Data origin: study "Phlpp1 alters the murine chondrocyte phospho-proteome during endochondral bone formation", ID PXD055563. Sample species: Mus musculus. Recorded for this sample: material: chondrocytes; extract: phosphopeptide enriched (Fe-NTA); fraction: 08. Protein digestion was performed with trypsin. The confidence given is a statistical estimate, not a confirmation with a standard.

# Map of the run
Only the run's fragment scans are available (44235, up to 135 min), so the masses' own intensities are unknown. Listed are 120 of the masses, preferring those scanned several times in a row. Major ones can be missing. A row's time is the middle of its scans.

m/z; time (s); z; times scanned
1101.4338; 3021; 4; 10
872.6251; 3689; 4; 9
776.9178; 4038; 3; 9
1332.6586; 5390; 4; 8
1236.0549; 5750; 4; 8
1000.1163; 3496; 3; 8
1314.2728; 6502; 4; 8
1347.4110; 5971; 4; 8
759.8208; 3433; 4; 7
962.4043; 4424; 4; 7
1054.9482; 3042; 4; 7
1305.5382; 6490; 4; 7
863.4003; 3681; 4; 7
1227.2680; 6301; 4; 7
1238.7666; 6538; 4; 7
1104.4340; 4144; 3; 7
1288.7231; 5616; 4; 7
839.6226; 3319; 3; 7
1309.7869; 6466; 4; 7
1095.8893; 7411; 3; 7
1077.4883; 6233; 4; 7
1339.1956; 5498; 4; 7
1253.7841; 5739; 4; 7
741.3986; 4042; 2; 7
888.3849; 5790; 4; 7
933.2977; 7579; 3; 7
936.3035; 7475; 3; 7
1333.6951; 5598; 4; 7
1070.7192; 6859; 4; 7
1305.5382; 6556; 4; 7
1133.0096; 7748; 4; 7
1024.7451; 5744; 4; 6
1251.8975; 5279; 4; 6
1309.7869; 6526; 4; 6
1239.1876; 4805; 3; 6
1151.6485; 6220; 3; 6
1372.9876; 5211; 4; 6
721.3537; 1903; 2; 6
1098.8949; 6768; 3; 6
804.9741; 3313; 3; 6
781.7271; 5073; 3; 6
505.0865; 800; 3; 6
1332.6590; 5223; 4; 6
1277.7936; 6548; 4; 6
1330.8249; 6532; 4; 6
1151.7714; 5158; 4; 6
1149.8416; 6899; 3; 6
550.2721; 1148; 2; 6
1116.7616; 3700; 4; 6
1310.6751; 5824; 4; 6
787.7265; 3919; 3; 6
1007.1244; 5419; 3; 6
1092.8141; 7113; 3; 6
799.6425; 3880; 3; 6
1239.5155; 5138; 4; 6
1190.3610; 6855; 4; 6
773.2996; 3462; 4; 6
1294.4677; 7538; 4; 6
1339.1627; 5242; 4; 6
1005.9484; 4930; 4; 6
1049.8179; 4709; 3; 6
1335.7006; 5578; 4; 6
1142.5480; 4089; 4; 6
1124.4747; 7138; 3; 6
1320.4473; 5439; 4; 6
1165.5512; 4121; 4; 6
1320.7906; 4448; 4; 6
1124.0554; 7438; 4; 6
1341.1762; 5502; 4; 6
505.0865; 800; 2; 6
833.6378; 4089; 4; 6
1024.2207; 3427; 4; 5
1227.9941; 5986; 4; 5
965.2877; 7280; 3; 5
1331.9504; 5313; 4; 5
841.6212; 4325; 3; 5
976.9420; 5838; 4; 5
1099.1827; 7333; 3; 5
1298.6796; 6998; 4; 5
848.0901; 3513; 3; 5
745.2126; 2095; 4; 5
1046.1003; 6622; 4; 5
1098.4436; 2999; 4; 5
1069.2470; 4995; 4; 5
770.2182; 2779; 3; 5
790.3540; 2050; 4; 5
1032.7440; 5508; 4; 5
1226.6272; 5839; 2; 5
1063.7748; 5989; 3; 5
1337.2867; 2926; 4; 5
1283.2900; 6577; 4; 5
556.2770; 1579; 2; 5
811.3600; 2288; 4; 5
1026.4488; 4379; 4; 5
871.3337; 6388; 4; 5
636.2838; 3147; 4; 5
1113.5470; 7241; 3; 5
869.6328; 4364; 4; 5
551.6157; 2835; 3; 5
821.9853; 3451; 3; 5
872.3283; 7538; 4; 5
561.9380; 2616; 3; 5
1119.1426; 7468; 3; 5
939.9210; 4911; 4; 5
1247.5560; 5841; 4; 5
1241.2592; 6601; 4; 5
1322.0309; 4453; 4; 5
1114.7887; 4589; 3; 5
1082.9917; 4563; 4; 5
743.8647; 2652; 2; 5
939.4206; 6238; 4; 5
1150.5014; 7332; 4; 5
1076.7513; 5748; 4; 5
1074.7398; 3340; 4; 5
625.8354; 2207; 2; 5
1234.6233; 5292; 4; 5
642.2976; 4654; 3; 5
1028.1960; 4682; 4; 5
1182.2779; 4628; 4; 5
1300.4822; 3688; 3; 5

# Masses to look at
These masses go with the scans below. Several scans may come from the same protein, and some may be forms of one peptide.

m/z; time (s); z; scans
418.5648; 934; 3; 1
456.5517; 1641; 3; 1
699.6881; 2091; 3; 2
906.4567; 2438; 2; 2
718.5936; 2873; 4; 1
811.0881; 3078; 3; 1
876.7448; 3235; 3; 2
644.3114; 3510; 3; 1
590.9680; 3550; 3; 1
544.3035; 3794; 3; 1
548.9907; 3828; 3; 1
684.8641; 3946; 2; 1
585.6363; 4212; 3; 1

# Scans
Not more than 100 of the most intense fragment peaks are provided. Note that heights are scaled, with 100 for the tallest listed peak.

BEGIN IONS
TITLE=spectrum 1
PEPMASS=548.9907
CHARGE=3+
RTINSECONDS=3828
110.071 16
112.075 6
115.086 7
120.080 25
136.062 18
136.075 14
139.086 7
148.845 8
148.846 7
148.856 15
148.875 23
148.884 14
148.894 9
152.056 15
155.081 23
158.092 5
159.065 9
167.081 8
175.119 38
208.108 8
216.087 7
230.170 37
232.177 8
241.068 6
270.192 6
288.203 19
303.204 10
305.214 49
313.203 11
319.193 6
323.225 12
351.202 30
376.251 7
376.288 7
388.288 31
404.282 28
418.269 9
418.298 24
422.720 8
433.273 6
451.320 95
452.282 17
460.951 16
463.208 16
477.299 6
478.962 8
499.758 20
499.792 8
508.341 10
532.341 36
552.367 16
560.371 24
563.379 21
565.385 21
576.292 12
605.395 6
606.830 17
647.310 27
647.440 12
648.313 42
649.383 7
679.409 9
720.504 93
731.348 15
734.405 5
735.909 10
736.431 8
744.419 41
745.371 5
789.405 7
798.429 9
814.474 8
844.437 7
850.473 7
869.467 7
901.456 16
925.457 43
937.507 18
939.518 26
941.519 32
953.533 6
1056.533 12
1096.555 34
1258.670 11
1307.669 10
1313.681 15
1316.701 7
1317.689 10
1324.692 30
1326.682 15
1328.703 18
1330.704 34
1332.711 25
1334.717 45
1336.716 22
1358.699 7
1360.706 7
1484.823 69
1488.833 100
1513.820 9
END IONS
Best candidate: (tmtpro)-FTQEDLRK(tmtpro)
Reliability: high, 90%
Other contenders: nothing close
Assignments:
120.080,imm. F
305.214,cleaved tag
418.269,y4^2
451.320,y1
452.282,b1
720.504,y3
925.457,b5

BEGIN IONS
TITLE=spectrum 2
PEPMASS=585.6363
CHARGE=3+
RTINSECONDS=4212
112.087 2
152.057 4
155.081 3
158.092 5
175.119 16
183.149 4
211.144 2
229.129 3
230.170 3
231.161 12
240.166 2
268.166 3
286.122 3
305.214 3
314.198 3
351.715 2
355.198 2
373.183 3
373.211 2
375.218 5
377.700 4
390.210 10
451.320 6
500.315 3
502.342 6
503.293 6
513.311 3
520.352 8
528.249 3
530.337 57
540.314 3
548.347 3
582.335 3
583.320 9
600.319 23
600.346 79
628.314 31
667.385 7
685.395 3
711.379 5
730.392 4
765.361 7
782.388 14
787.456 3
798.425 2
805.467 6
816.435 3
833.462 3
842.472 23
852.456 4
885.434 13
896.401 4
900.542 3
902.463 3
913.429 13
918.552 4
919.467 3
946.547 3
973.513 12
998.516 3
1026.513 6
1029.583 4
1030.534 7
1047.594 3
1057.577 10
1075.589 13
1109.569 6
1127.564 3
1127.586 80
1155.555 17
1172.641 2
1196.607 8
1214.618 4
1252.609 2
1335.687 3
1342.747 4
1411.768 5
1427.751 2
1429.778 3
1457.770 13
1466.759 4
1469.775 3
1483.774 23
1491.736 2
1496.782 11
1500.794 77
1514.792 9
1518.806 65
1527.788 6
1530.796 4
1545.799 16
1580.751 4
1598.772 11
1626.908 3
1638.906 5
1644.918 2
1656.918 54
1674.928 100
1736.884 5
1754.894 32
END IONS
Best candidate: (tmtpro)-RS(ph)PGMLEPLGSAR
Reliability: very high, 99%
Other contenders: nothing close
Assignments:
112.087,imm. R-NH3
155.081,internal-PG
158.092,y1-NH3
175.119,y1
183.149,internal-PL-CO
211.144,internal-PL
229.129,y2-NH3
231.161,b1^2
268.166,internal-PLG
286.122,internal-PGM
305.214,cleaved tag
314.198,b3-H3PO4^2
355.198,internal-PLGS
373.183,y4-NH3
390.210,y4
503.293,y5
528.249,internal-PGMLE
530.337,b2-H3PO4
582.335,y6-H2O
583.320,y6-NH3
600.319,a2
600.346,y6
628.314,b2
711.379,y7-H2O
765.361,b4-NH3
782.388,b4
842.472,y8
885.434,a5
896.401,b5-NH3
913.429,b5
973.513,y9
998.516,a6
1026.513,b6
1030.534,y10
1057.577,b7-H3PO4
1109.569,y11-H2O
1127.564,a7
1127.586,y11
1155.555,b7
1196.607,y12-H3PO4
1252.609,b8
1411.768,b11-H3PO4
1491.736,b11-H2O
1754.894,p

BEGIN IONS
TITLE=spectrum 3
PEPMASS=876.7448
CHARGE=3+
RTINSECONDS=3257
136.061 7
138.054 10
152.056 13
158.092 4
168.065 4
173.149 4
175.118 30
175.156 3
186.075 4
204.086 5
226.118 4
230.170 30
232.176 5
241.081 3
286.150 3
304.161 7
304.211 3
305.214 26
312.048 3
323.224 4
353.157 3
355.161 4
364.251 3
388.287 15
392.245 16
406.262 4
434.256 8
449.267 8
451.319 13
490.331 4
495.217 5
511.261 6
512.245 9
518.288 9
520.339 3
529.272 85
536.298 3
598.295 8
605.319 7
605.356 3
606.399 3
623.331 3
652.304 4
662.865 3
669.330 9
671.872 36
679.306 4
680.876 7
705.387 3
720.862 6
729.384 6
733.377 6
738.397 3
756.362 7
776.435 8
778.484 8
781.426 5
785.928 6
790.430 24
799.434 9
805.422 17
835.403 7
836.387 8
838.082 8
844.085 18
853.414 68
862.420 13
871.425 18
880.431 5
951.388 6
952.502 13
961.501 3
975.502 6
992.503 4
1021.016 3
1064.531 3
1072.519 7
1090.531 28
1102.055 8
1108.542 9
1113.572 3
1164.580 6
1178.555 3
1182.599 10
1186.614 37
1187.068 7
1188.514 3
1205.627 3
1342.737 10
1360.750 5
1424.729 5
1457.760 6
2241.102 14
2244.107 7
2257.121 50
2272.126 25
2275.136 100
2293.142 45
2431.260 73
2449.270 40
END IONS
Best candidate: (tmtpro)-SGSS(ph)QELDGK(tmtpro)PSAS(ph)PQER
Reliability: high, 95%
Other contenders: nothing close
Assignments:
158.092,y1-NH3
175.118,y1
286.150,y2-H2O
304.161,y2
305.214,cleaved tag
355.161,internal-PQE
364.251,a1
392.245,b1
449.267,b2
511.261,y4-H2O
512.245,y4-NH3
518.288,b3-H2O
529.272,y4
536.298,b3
598.295,y5-H3PO4
605.319,b4-H3PO4
605.356,internal-DGK(tmtpro)
669.330,y6-H3PO4
671.872,y10-H3PO4^2
720.862,y10^2
729.384,y11-H3PO4^2
733.377,b5-H3PO4
756.362,y7-H3PO4
785.928,y12-H3PO4^2
790.430,b10-H3PO4^2
844.085,p-H3PO4^3
853.414,y8-H3PO4
862.420,b6-H3PO4
951.388,y8
975.502,b7-H3PO4
1090.531,b8-H3PO4
1188.514,b8
1342.737,y10-H3PO4
1457.760,y11-H3PO4

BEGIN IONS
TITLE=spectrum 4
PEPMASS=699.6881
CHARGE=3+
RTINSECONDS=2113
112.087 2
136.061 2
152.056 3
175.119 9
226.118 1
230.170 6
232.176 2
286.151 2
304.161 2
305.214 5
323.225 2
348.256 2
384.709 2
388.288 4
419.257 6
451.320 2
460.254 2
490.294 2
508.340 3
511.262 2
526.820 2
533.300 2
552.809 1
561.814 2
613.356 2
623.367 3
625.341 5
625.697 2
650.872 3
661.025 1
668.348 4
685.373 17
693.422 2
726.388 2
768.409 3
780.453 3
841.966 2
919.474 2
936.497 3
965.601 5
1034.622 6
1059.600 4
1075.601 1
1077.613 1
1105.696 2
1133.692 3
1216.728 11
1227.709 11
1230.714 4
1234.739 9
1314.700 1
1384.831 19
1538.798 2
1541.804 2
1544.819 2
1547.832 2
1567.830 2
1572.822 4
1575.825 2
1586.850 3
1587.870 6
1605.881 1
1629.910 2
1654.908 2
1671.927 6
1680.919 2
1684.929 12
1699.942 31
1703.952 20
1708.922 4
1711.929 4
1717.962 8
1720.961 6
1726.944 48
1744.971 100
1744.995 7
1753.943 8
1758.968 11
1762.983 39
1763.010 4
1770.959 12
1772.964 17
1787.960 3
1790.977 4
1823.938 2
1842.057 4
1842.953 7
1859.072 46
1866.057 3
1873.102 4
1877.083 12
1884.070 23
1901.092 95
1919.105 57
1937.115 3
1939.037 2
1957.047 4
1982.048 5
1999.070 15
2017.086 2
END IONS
Best candidate: (tmtpro)-NNK(tmtpro)S(ph)VT(ph)PQRER
Reliability: high, 90%
Other contenders: nothing close
Assignments:
112.087,imm. R-NH3
175.119,y1
286.151,y2-H2O
304.161,y2
305.214,cleaved tag
384.709,y6-H3PO4^2
419.257,b1
533.300,b2
668.348,y5-NH3
685.373,y5
768.409,y6-H3PO4
965.601,b3
1034.622,b4-H3PO4
1133.692,b5-H3PO4
1314.700,b6-H3PO4

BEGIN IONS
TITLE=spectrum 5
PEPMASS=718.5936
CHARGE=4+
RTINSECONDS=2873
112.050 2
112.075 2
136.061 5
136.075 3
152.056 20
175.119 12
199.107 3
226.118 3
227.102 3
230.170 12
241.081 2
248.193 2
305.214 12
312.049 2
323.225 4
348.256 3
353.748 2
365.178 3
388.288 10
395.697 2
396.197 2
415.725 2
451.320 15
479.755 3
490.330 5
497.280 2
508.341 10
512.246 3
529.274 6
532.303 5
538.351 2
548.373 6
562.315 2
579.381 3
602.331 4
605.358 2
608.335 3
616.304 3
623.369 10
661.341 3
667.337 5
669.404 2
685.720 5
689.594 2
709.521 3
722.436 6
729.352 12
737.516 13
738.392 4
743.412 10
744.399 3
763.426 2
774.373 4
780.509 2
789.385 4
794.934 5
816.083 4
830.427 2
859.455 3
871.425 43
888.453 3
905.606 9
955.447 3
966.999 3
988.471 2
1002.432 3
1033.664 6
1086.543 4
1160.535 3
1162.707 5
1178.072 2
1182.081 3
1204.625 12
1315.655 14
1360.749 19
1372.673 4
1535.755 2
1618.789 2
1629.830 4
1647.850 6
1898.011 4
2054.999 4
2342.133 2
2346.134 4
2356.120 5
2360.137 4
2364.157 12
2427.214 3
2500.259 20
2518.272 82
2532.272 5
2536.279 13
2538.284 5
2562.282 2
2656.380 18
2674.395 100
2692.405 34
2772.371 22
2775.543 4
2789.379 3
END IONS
Best candidate: (tmtpro)-S(ph)RSGS(ph)SQELDGK(tmtpro)PSASPQER
Reliability: very low, 35%
Other contenders: (tmtpro)-S(ph)RS(ph)GSSQELDGK(tmtpro)PSASPQER [very low, 25%]; (tmtpro)-SRS(ph)GS(ph)SQELDGK(tmtpro)PSASPQER [very low, 15%]; (tmtpro)-S(ph)RSGSS(ph)QELDGK(tmtpro)PSASPQER [very low, 5%]
Positional isomers that this scan does not fully resolve.
Assignments (first sequence):
175.119,y1
305.214,cleaved tag
512.246,y4-NH3
529.274,y4
616.304,y5
738.392,y11^2
774.373,y7
794.934,y12^2
859.455,y13^2
871.425,y8
966.999,y15^2
1360.749,y10

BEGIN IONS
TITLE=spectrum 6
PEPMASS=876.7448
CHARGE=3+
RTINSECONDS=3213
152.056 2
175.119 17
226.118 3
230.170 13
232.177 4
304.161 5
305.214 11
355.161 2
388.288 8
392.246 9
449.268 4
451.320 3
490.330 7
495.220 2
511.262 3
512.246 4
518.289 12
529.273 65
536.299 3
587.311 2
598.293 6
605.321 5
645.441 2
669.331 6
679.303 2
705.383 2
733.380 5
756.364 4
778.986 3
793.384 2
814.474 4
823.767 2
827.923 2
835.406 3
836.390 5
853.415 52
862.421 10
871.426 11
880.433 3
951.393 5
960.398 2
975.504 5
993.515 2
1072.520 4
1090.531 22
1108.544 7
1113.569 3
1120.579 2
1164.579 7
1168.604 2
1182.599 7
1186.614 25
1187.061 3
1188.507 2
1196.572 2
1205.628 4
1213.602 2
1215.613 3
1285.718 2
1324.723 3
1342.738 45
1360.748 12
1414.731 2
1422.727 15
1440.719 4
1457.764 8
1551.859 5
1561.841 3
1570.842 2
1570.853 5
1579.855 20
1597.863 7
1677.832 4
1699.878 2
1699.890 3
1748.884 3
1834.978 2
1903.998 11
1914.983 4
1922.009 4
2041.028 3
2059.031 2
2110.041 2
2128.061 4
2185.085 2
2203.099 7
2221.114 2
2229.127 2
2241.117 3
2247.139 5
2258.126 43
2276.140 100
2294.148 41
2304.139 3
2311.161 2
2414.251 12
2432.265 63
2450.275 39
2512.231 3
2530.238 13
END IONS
Same precursor as scan 3. The peaks in common include that scan's b1, b2, b3, b8, y1, y2, y4 and y8.
Best candidate: (tmtpro)-SGSS(ph)QELDGK(tmtpro)PSAS(ph)PQER
Reliability: high, 85%
Other contenders: (tmtpro)-SGS(ph)SQELDGK(tmtpro)PSAS(ph)PQER [very low, 15%]
Positional isomers that this scan does not fully resolve.
Assignments (first sequence):
175.119,y1
304.161,y2
305.214,cleaved tag
355.161,internal-PQE
392.246,b1
449.268,b2
511.262,y4-H2O
512.246,y4-NH3
518.289,b3-H2O
529.273,y4
536.299,b3
598.293,y5-H3PO4
605.321,b4-H3PO4
669.331,y6-H3PO4
733.380,b5-H3PO4
756.364,y7-H3PO4
853.415,y8-H3PO4
862.421,b6-H3PO4
951.393,y8
960.398,b6
975.504,b7-H3PO4
1090.531,b8-H3PO4
1188.507,b8
1285.718,y9-H3PO4
1342.738,y10-H3PO4
1440.719,y10
1457.764,y11-H3PO4
1570.853,y12-H3PO4
1579.855,b10-H3PO4
1677.832,b10
1699.890,y13-H3PO4
1834.978,b13-H3PO4

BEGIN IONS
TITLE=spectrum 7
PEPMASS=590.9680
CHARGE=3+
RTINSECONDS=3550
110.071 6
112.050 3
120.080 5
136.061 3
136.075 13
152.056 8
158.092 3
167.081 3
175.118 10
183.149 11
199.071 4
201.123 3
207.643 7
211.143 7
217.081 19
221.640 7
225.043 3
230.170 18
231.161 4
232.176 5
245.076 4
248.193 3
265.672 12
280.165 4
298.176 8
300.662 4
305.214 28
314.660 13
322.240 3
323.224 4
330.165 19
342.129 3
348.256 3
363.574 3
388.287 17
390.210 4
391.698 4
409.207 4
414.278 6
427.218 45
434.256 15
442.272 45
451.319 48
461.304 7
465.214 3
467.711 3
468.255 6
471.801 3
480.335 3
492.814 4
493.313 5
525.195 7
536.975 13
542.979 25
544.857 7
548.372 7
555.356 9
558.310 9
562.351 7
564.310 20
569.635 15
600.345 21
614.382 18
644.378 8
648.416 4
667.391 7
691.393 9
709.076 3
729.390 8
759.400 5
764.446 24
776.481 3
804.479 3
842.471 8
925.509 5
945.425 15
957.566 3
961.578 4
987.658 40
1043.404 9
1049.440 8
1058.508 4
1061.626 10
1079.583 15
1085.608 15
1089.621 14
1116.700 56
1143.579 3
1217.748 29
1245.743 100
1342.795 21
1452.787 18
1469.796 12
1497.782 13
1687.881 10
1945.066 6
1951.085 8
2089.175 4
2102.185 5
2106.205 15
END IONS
Compared with scan 2, this peptide measures about 16.00 Da heavier. Shared peaks include scan 2's b1^2, y1, y4, y6 and y8. Shifted by that mass: scan 2's y11 to 1143.579.
Best candidate: (tmtpro)-RS(ph)PGM(ox)LEPLGSAR
Reliability: moderate, 75%
Other contenders: nothing close
Assignments:
158.092,y1-NH3
175.118,y1
231.161,b1^2
265.672,b2-H3PO4^2
305.214,cleaved tag
314.660,b2^2
390.210,y4
391.698,b4^2
465.214,b5^2
558.310,p-H3PO4^3
569.635,p-CH4SO^3
600.345,y6
729.390,y7
842.471,y8
925.509,y9-CH4SO
1079.583,y11-CH4SO
1143.579,y11

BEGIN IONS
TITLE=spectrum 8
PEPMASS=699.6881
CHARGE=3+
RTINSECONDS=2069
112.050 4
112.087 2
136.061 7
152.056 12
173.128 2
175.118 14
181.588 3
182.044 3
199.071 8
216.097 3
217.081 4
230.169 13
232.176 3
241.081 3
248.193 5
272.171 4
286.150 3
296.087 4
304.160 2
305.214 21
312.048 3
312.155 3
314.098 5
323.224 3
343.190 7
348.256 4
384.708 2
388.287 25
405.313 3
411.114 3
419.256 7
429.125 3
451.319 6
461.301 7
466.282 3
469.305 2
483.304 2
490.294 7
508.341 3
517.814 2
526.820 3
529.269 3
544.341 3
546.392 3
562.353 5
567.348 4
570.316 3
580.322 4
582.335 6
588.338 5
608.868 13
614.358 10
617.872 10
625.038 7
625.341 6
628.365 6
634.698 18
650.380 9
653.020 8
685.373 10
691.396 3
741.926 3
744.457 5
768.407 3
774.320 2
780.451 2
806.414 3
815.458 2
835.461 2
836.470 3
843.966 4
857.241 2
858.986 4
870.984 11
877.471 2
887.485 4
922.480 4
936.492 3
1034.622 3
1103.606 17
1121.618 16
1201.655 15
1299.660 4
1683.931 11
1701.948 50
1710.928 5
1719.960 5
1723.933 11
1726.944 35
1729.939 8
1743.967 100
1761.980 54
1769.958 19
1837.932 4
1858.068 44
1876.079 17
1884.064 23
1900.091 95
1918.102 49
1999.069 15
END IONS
Same precursor as scan 4. Shared peaks include scan 4's b1, y1, y2 and y5.
Best candidate: (tmtpro)-NNK(tmtpro)S(ph)VT(ph)PQRER
Reliability: high, 90%
Other contenders: nothing close
Assignments:
112.087,imm. R-NH3
175.118,y1
286.150,y2-H2O
304.160,y2
305.214,cleaved tag
343.190,y5^2
384.708,y6-H3PO4^2
419.256,b1
483.304,b3^2
517.814,b4-H3PO4^2
567.348,b5-H3PO4^2
685.373,y5
768.407,y6-H3PO4
1034.622,b4-H3PO4

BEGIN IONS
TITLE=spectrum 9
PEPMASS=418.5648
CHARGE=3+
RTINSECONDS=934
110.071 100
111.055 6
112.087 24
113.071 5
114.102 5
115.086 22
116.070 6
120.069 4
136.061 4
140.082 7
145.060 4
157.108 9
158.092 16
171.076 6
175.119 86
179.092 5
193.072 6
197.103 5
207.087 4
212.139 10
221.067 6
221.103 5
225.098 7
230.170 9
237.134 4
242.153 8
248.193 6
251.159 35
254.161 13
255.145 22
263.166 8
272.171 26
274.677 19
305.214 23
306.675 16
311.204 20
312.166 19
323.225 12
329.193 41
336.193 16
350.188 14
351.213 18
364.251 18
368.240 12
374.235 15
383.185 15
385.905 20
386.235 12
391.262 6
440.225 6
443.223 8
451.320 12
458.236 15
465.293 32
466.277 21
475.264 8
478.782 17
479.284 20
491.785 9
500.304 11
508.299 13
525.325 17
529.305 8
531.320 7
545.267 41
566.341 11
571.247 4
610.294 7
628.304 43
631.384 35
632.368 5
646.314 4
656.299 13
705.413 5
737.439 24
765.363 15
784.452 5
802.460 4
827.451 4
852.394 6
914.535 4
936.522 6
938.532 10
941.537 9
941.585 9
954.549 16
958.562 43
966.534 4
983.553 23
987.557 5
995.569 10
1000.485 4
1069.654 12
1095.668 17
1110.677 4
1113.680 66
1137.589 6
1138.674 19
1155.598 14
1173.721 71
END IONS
Best candidate: (tmtpro)-SRT(ph)PPRR
Reliability: high, 85%
Other contenders: nothing close
Assignments:
112.087,imm. R-NH3
157.108,y1-H2O
158.092,y1-NH3
175.119,y1
263.166,y4^2
274.677,b2^2
305.214,cleaved tag
364.251,a1
385.905,p-H3PO4^3
508.299,y4-NH3
525.325,y4
531.320,b2-NH3
631.384,b3-H3PO4

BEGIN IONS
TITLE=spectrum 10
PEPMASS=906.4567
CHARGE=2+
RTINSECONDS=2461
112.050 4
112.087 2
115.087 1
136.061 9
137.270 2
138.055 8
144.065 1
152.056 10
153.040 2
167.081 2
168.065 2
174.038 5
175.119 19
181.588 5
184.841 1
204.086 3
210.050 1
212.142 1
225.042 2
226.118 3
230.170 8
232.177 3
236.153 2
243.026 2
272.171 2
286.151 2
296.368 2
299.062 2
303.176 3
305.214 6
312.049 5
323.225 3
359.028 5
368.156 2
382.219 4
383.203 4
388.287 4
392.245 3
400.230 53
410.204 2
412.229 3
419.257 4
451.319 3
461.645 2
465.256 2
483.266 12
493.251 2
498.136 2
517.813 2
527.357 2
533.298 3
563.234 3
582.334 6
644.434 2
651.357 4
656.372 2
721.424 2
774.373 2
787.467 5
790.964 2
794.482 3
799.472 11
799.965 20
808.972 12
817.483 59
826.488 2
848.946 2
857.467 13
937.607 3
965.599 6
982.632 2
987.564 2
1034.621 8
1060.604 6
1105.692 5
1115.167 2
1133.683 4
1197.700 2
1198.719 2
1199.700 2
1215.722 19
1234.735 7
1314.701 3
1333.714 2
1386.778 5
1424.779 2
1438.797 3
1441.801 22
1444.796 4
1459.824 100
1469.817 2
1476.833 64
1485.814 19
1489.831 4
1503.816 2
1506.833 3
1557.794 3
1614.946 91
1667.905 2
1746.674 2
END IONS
Relative to scan 4, this peptide measures about 285.14 Da lighter. Recurring here: that scan's b1, b2, b3 and y1. Moved by the same mass: that scan's y5 to 400.230 (y3 here).
Best candidate: (tmtpro)-NNK(tmtpro)S(ph)VT(ph)PQR
Reliability: very high, 99%
Other contenders: nothing close
Assignments:
112.087,imm. R-NH3
175.119,y1
286.151,y2-NH3
303.176,y2
305.214,cleaved tag
382.219,y3-H2O
383.203,y3-NH3
400.230,y3
419.257,b1
483.266,y4-H3PO4
517.813,b4-H3PO4^2
533.298,b2
563.234,y4-H2O
582.334,y5-H3PO4
857.467,p-H3PO4^2
937.607,a3
965.599,b3
1034.621,b4-H3PO4
1133.683,b5-H3PO4
1314.701,b6-H3PO4

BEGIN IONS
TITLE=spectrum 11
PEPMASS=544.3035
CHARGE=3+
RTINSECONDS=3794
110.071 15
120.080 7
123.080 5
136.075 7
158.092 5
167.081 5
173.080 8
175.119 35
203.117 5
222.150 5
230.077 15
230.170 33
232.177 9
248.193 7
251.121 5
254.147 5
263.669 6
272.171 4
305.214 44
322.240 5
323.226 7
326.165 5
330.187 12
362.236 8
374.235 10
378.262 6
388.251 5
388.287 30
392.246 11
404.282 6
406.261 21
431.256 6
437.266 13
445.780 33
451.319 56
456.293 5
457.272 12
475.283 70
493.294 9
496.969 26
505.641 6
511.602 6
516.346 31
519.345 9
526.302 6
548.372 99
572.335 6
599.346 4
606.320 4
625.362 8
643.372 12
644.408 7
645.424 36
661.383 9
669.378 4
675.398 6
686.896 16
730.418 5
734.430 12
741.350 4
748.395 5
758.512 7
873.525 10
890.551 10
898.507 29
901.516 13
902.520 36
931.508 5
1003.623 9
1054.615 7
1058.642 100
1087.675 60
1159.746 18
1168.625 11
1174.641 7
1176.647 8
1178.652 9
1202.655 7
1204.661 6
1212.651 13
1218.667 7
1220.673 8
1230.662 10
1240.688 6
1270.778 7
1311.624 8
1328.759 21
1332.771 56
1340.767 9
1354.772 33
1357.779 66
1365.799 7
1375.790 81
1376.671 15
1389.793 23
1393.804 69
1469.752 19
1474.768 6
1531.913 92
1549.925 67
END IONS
Best candidate: (tmtpro)-TS(ph)PAPWK(tmtpro)R
Reliability: very high, 99%
Other contenders: nothing close
Assignments:
158.092,y1-NH3
175.119,y1
305.214,cleaved tag
406.261,b1
437.266,y4-NH3^2
445.780,y4^2
475.283,b2-H3PO4
572.335,b3-H3PO4
643.372,b4-H3PO4
741.350,b4
873.525,y4-NH3
890.551,y4
1058.642,y6

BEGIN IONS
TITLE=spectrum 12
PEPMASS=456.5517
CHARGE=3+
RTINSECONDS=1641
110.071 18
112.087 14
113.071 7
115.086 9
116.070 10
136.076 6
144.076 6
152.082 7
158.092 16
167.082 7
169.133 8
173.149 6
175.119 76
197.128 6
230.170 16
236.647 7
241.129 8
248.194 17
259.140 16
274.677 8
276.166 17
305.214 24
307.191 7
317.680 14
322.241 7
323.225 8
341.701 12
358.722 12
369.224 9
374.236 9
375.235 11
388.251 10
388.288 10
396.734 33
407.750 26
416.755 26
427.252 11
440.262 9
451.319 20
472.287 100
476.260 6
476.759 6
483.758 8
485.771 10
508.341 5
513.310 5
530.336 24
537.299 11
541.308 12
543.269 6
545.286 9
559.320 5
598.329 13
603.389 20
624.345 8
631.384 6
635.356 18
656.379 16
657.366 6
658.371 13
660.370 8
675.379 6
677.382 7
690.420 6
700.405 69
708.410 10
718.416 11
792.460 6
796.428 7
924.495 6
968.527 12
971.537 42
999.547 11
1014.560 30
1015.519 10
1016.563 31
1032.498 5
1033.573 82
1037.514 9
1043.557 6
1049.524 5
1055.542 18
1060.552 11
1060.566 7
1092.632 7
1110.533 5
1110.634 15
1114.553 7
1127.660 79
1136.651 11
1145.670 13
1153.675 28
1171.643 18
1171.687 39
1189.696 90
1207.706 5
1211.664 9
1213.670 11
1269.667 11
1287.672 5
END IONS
Best candidate: (tmtpro)-S(ph)RTS(ph)PVTR
Reliability: low, 55%
Other contenders: (tmtpro)-SRT(ph)S(ph)PVTR [low, 40%]
Positional isomers that this scan does not fully resolve.
Assignments (first sequence):
112.087,imm. R-NH3
158.092,y1-NH3
175.119,y1
236.647,y4^2
259.140,y2-NH3
276.166,y2
305.214,cleaved tag
375.235,y3
472.287,y4
530.336,b2-H3PO4
541.308,y5-H3PO4
631.384,b3-H3PO4

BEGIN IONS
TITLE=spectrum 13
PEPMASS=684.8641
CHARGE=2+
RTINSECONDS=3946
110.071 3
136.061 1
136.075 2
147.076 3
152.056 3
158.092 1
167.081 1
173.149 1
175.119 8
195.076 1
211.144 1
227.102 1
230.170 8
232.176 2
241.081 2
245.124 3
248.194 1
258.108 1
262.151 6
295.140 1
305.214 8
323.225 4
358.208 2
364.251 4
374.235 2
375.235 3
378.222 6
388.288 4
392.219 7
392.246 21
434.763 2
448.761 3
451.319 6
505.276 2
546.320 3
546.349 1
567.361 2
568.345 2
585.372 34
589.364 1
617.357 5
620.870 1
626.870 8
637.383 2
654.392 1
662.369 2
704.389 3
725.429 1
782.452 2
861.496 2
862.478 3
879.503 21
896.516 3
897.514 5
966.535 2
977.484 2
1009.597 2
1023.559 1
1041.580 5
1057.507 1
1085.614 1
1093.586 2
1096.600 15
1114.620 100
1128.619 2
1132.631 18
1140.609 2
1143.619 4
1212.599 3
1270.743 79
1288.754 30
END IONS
Best candidate: (tmtpro)-SPGAS(ph)PLLSR
Reliability: very high, 99%
Other contenders: nothing close
Assignments:
158.092,y1-NH3
175.119,y1
245.124,y2-NH3
262.151,y2
305.214,cleaved tag
358.208,y3-NH3
364.251,a1
375.235,y3
392.246,b1
546.320,b3
567.361,y5-H2O
568.345,y5-NH3
585.372,y5
589.364,a4
617.357,b4
654.392,y6-H3PO4
725.429,y7-H3PO4
782.452,y8-H3PO4
879.503,y9-H3PO4
896.516,b7-H3PO4
977.484,y9
1009.597,b8-H3PO4

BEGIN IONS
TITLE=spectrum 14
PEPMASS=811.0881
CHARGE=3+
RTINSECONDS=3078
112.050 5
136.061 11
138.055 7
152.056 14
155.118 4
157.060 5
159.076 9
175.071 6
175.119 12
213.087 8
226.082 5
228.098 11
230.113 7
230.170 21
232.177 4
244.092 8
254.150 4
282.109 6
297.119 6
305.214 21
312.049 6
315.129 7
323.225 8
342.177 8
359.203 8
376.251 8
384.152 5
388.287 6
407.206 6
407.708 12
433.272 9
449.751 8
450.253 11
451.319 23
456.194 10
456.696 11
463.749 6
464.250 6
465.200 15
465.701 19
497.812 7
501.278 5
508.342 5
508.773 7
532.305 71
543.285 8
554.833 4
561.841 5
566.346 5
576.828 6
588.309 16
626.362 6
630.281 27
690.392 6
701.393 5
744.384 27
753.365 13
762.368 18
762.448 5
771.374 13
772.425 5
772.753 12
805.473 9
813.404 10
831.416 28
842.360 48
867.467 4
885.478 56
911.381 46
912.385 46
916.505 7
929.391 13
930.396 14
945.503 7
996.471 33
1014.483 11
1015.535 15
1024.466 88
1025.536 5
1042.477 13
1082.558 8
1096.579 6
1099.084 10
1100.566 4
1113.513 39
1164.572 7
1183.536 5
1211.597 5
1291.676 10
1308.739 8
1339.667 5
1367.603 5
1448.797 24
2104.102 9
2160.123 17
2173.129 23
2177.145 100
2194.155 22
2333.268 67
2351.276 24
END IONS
Best candidate: (tmtpro)-QK(tmtpro)EGAEGAS(ph)PSLSAAPSR
Reliability: high, 90%
Other contenders: nothing close
Assignments:
175.119,y1
305.214,cleaved tag
342.177,y3-NH3
359.203,y3
433.272,b1
497.812,b3^2
501.278,y5
561.841,b5^2
588.309,y6
626.362,b6^2
690.392,b8^2
701.393,y7
813.404,b10-H2O^2
867.467,y9-H2O
885.478,y9
1025.536,y11-H3PO4
1082.558,y12-H3PO4
1211.597,y13-H3PO4
1308.739,b7
1339.667,y15-H3PO4
1448.797,b9-H3PO4

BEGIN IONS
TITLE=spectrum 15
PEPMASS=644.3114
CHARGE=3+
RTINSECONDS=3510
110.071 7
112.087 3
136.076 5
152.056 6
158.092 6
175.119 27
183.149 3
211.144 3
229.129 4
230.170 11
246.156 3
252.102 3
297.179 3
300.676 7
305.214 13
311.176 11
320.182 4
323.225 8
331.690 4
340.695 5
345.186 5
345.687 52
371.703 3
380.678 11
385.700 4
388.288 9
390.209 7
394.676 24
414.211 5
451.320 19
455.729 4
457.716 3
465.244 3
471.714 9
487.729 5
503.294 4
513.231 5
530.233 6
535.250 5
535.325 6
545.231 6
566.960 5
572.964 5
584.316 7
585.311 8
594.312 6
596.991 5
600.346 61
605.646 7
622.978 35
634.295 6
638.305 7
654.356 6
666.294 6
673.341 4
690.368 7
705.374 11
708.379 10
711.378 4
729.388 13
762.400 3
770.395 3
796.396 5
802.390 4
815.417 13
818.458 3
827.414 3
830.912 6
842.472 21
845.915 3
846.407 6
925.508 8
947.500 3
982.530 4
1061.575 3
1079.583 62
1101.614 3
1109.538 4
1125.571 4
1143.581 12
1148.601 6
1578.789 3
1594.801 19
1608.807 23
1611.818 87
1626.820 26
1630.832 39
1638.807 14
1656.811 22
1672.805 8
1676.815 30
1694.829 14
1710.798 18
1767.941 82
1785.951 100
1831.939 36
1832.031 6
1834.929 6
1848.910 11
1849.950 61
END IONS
Compared with scan 2, this peptide measures about 176.03 Da heavier. Shared peaks include that scan's y1, y4, y5, y6 and y8.
Best candidate: (tmtpro)-C(cam)RS(ph)PGM(ox)LEPLGSAR
Reliability: very high, 99%
Other contenders: nothing close
Assignments:
112.087,imm. R-NH3
158.092,y1-NH3
175.119,y1
229.129,y2-NH3
246.156,y2
300.676,y6^2
305.214,cleaved tag
311.176,b2^2
345.687,b3-H3PO4^2
390.209,y4
394.676,b3^2
465.244,b1
471.714,b5^2
503.294,y5
545.231,b6^2
600.346,y6
622.978,p-CH4SO^3
638.305,p-H2O^3
666.294,b8^2
690.368,b3-H3PO4
711.378,y7-H2O
729.388,y7
842.472,y8
925.508,y9-CH4SO
982.530,y10-CH4SO
1079.583,y11-CH4SO
1125.571,y11-H2O
1143.581,y11

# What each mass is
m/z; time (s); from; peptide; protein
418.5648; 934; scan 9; (tmtpro)-SRT(ph)PPRR; Srrm2 (or a close relative)
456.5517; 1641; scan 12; (tmtpro)-S(ph)RTS(ph)PVTR (site uncertain); Srrm2
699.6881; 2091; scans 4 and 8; (tmtpro)-NNK(tmtpro)S(ph)VT(ph)PQRER; Srrm2
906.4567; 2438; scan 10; (tmtpro)-NNK(tmtpro)S(ph)VT(ph)PQR; Srrm2
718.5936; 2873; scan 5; (tmtpro)-S(ph)RSGS(ph)SQELDGK(tmtpro)PSASPQER (only a guess); Srrm2, if the peptide is right
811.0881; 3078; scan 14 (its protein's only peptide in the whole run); (tmtpro)-QK(tmtpro)EGAEGAS(ph)PSLSAAPSR; Afg2a (rests on one peptide)
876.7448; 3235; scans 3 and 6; (tmtpro)-SGSS(ph)QELDGK(tmtpro)PSAS(ph)PQER; Srrm2
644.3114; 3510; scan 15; (tmtpro)-C(cam)RS(ph)PGM(ox)LEPLGSAR; Srrm2
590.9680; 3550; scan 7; (tmtpro)-RS(ph)PGM(ox)LEPLGSAR (uncertain); Srrm2, if the peptide is right
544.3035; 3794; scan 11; (tmtpro)-TS(ph)PAPWK(tmtpro)R; Srrm2
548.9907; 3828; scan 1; (tmtpro)-FTQEDLRK(tmtpro); Cspg4
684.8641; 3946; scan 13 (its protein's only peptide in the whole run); (tmtpro)-SPGAS(ph)PLLSR; Larp6 (rests on one peptide)
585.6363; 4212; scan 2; (tmtpro)-RS(ph)PGMLEPLGSAR; Srrm2

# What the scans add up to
- Scans 2, 3, 4, 6, 8, 9, 10, 11, 12 and 15: 8 peptides of Serine/arginine repetitive matrix protein 2 (Srrm2, Q8BTI8). These scans cover residues 1462-1472, 1495-1512, 1674-1680, 1812-1819, 1924-1931 and 2082-2095 of its 2703 residues. 1 of the peptides could also come from a close relative. Scans 5 and 7 may belong here too.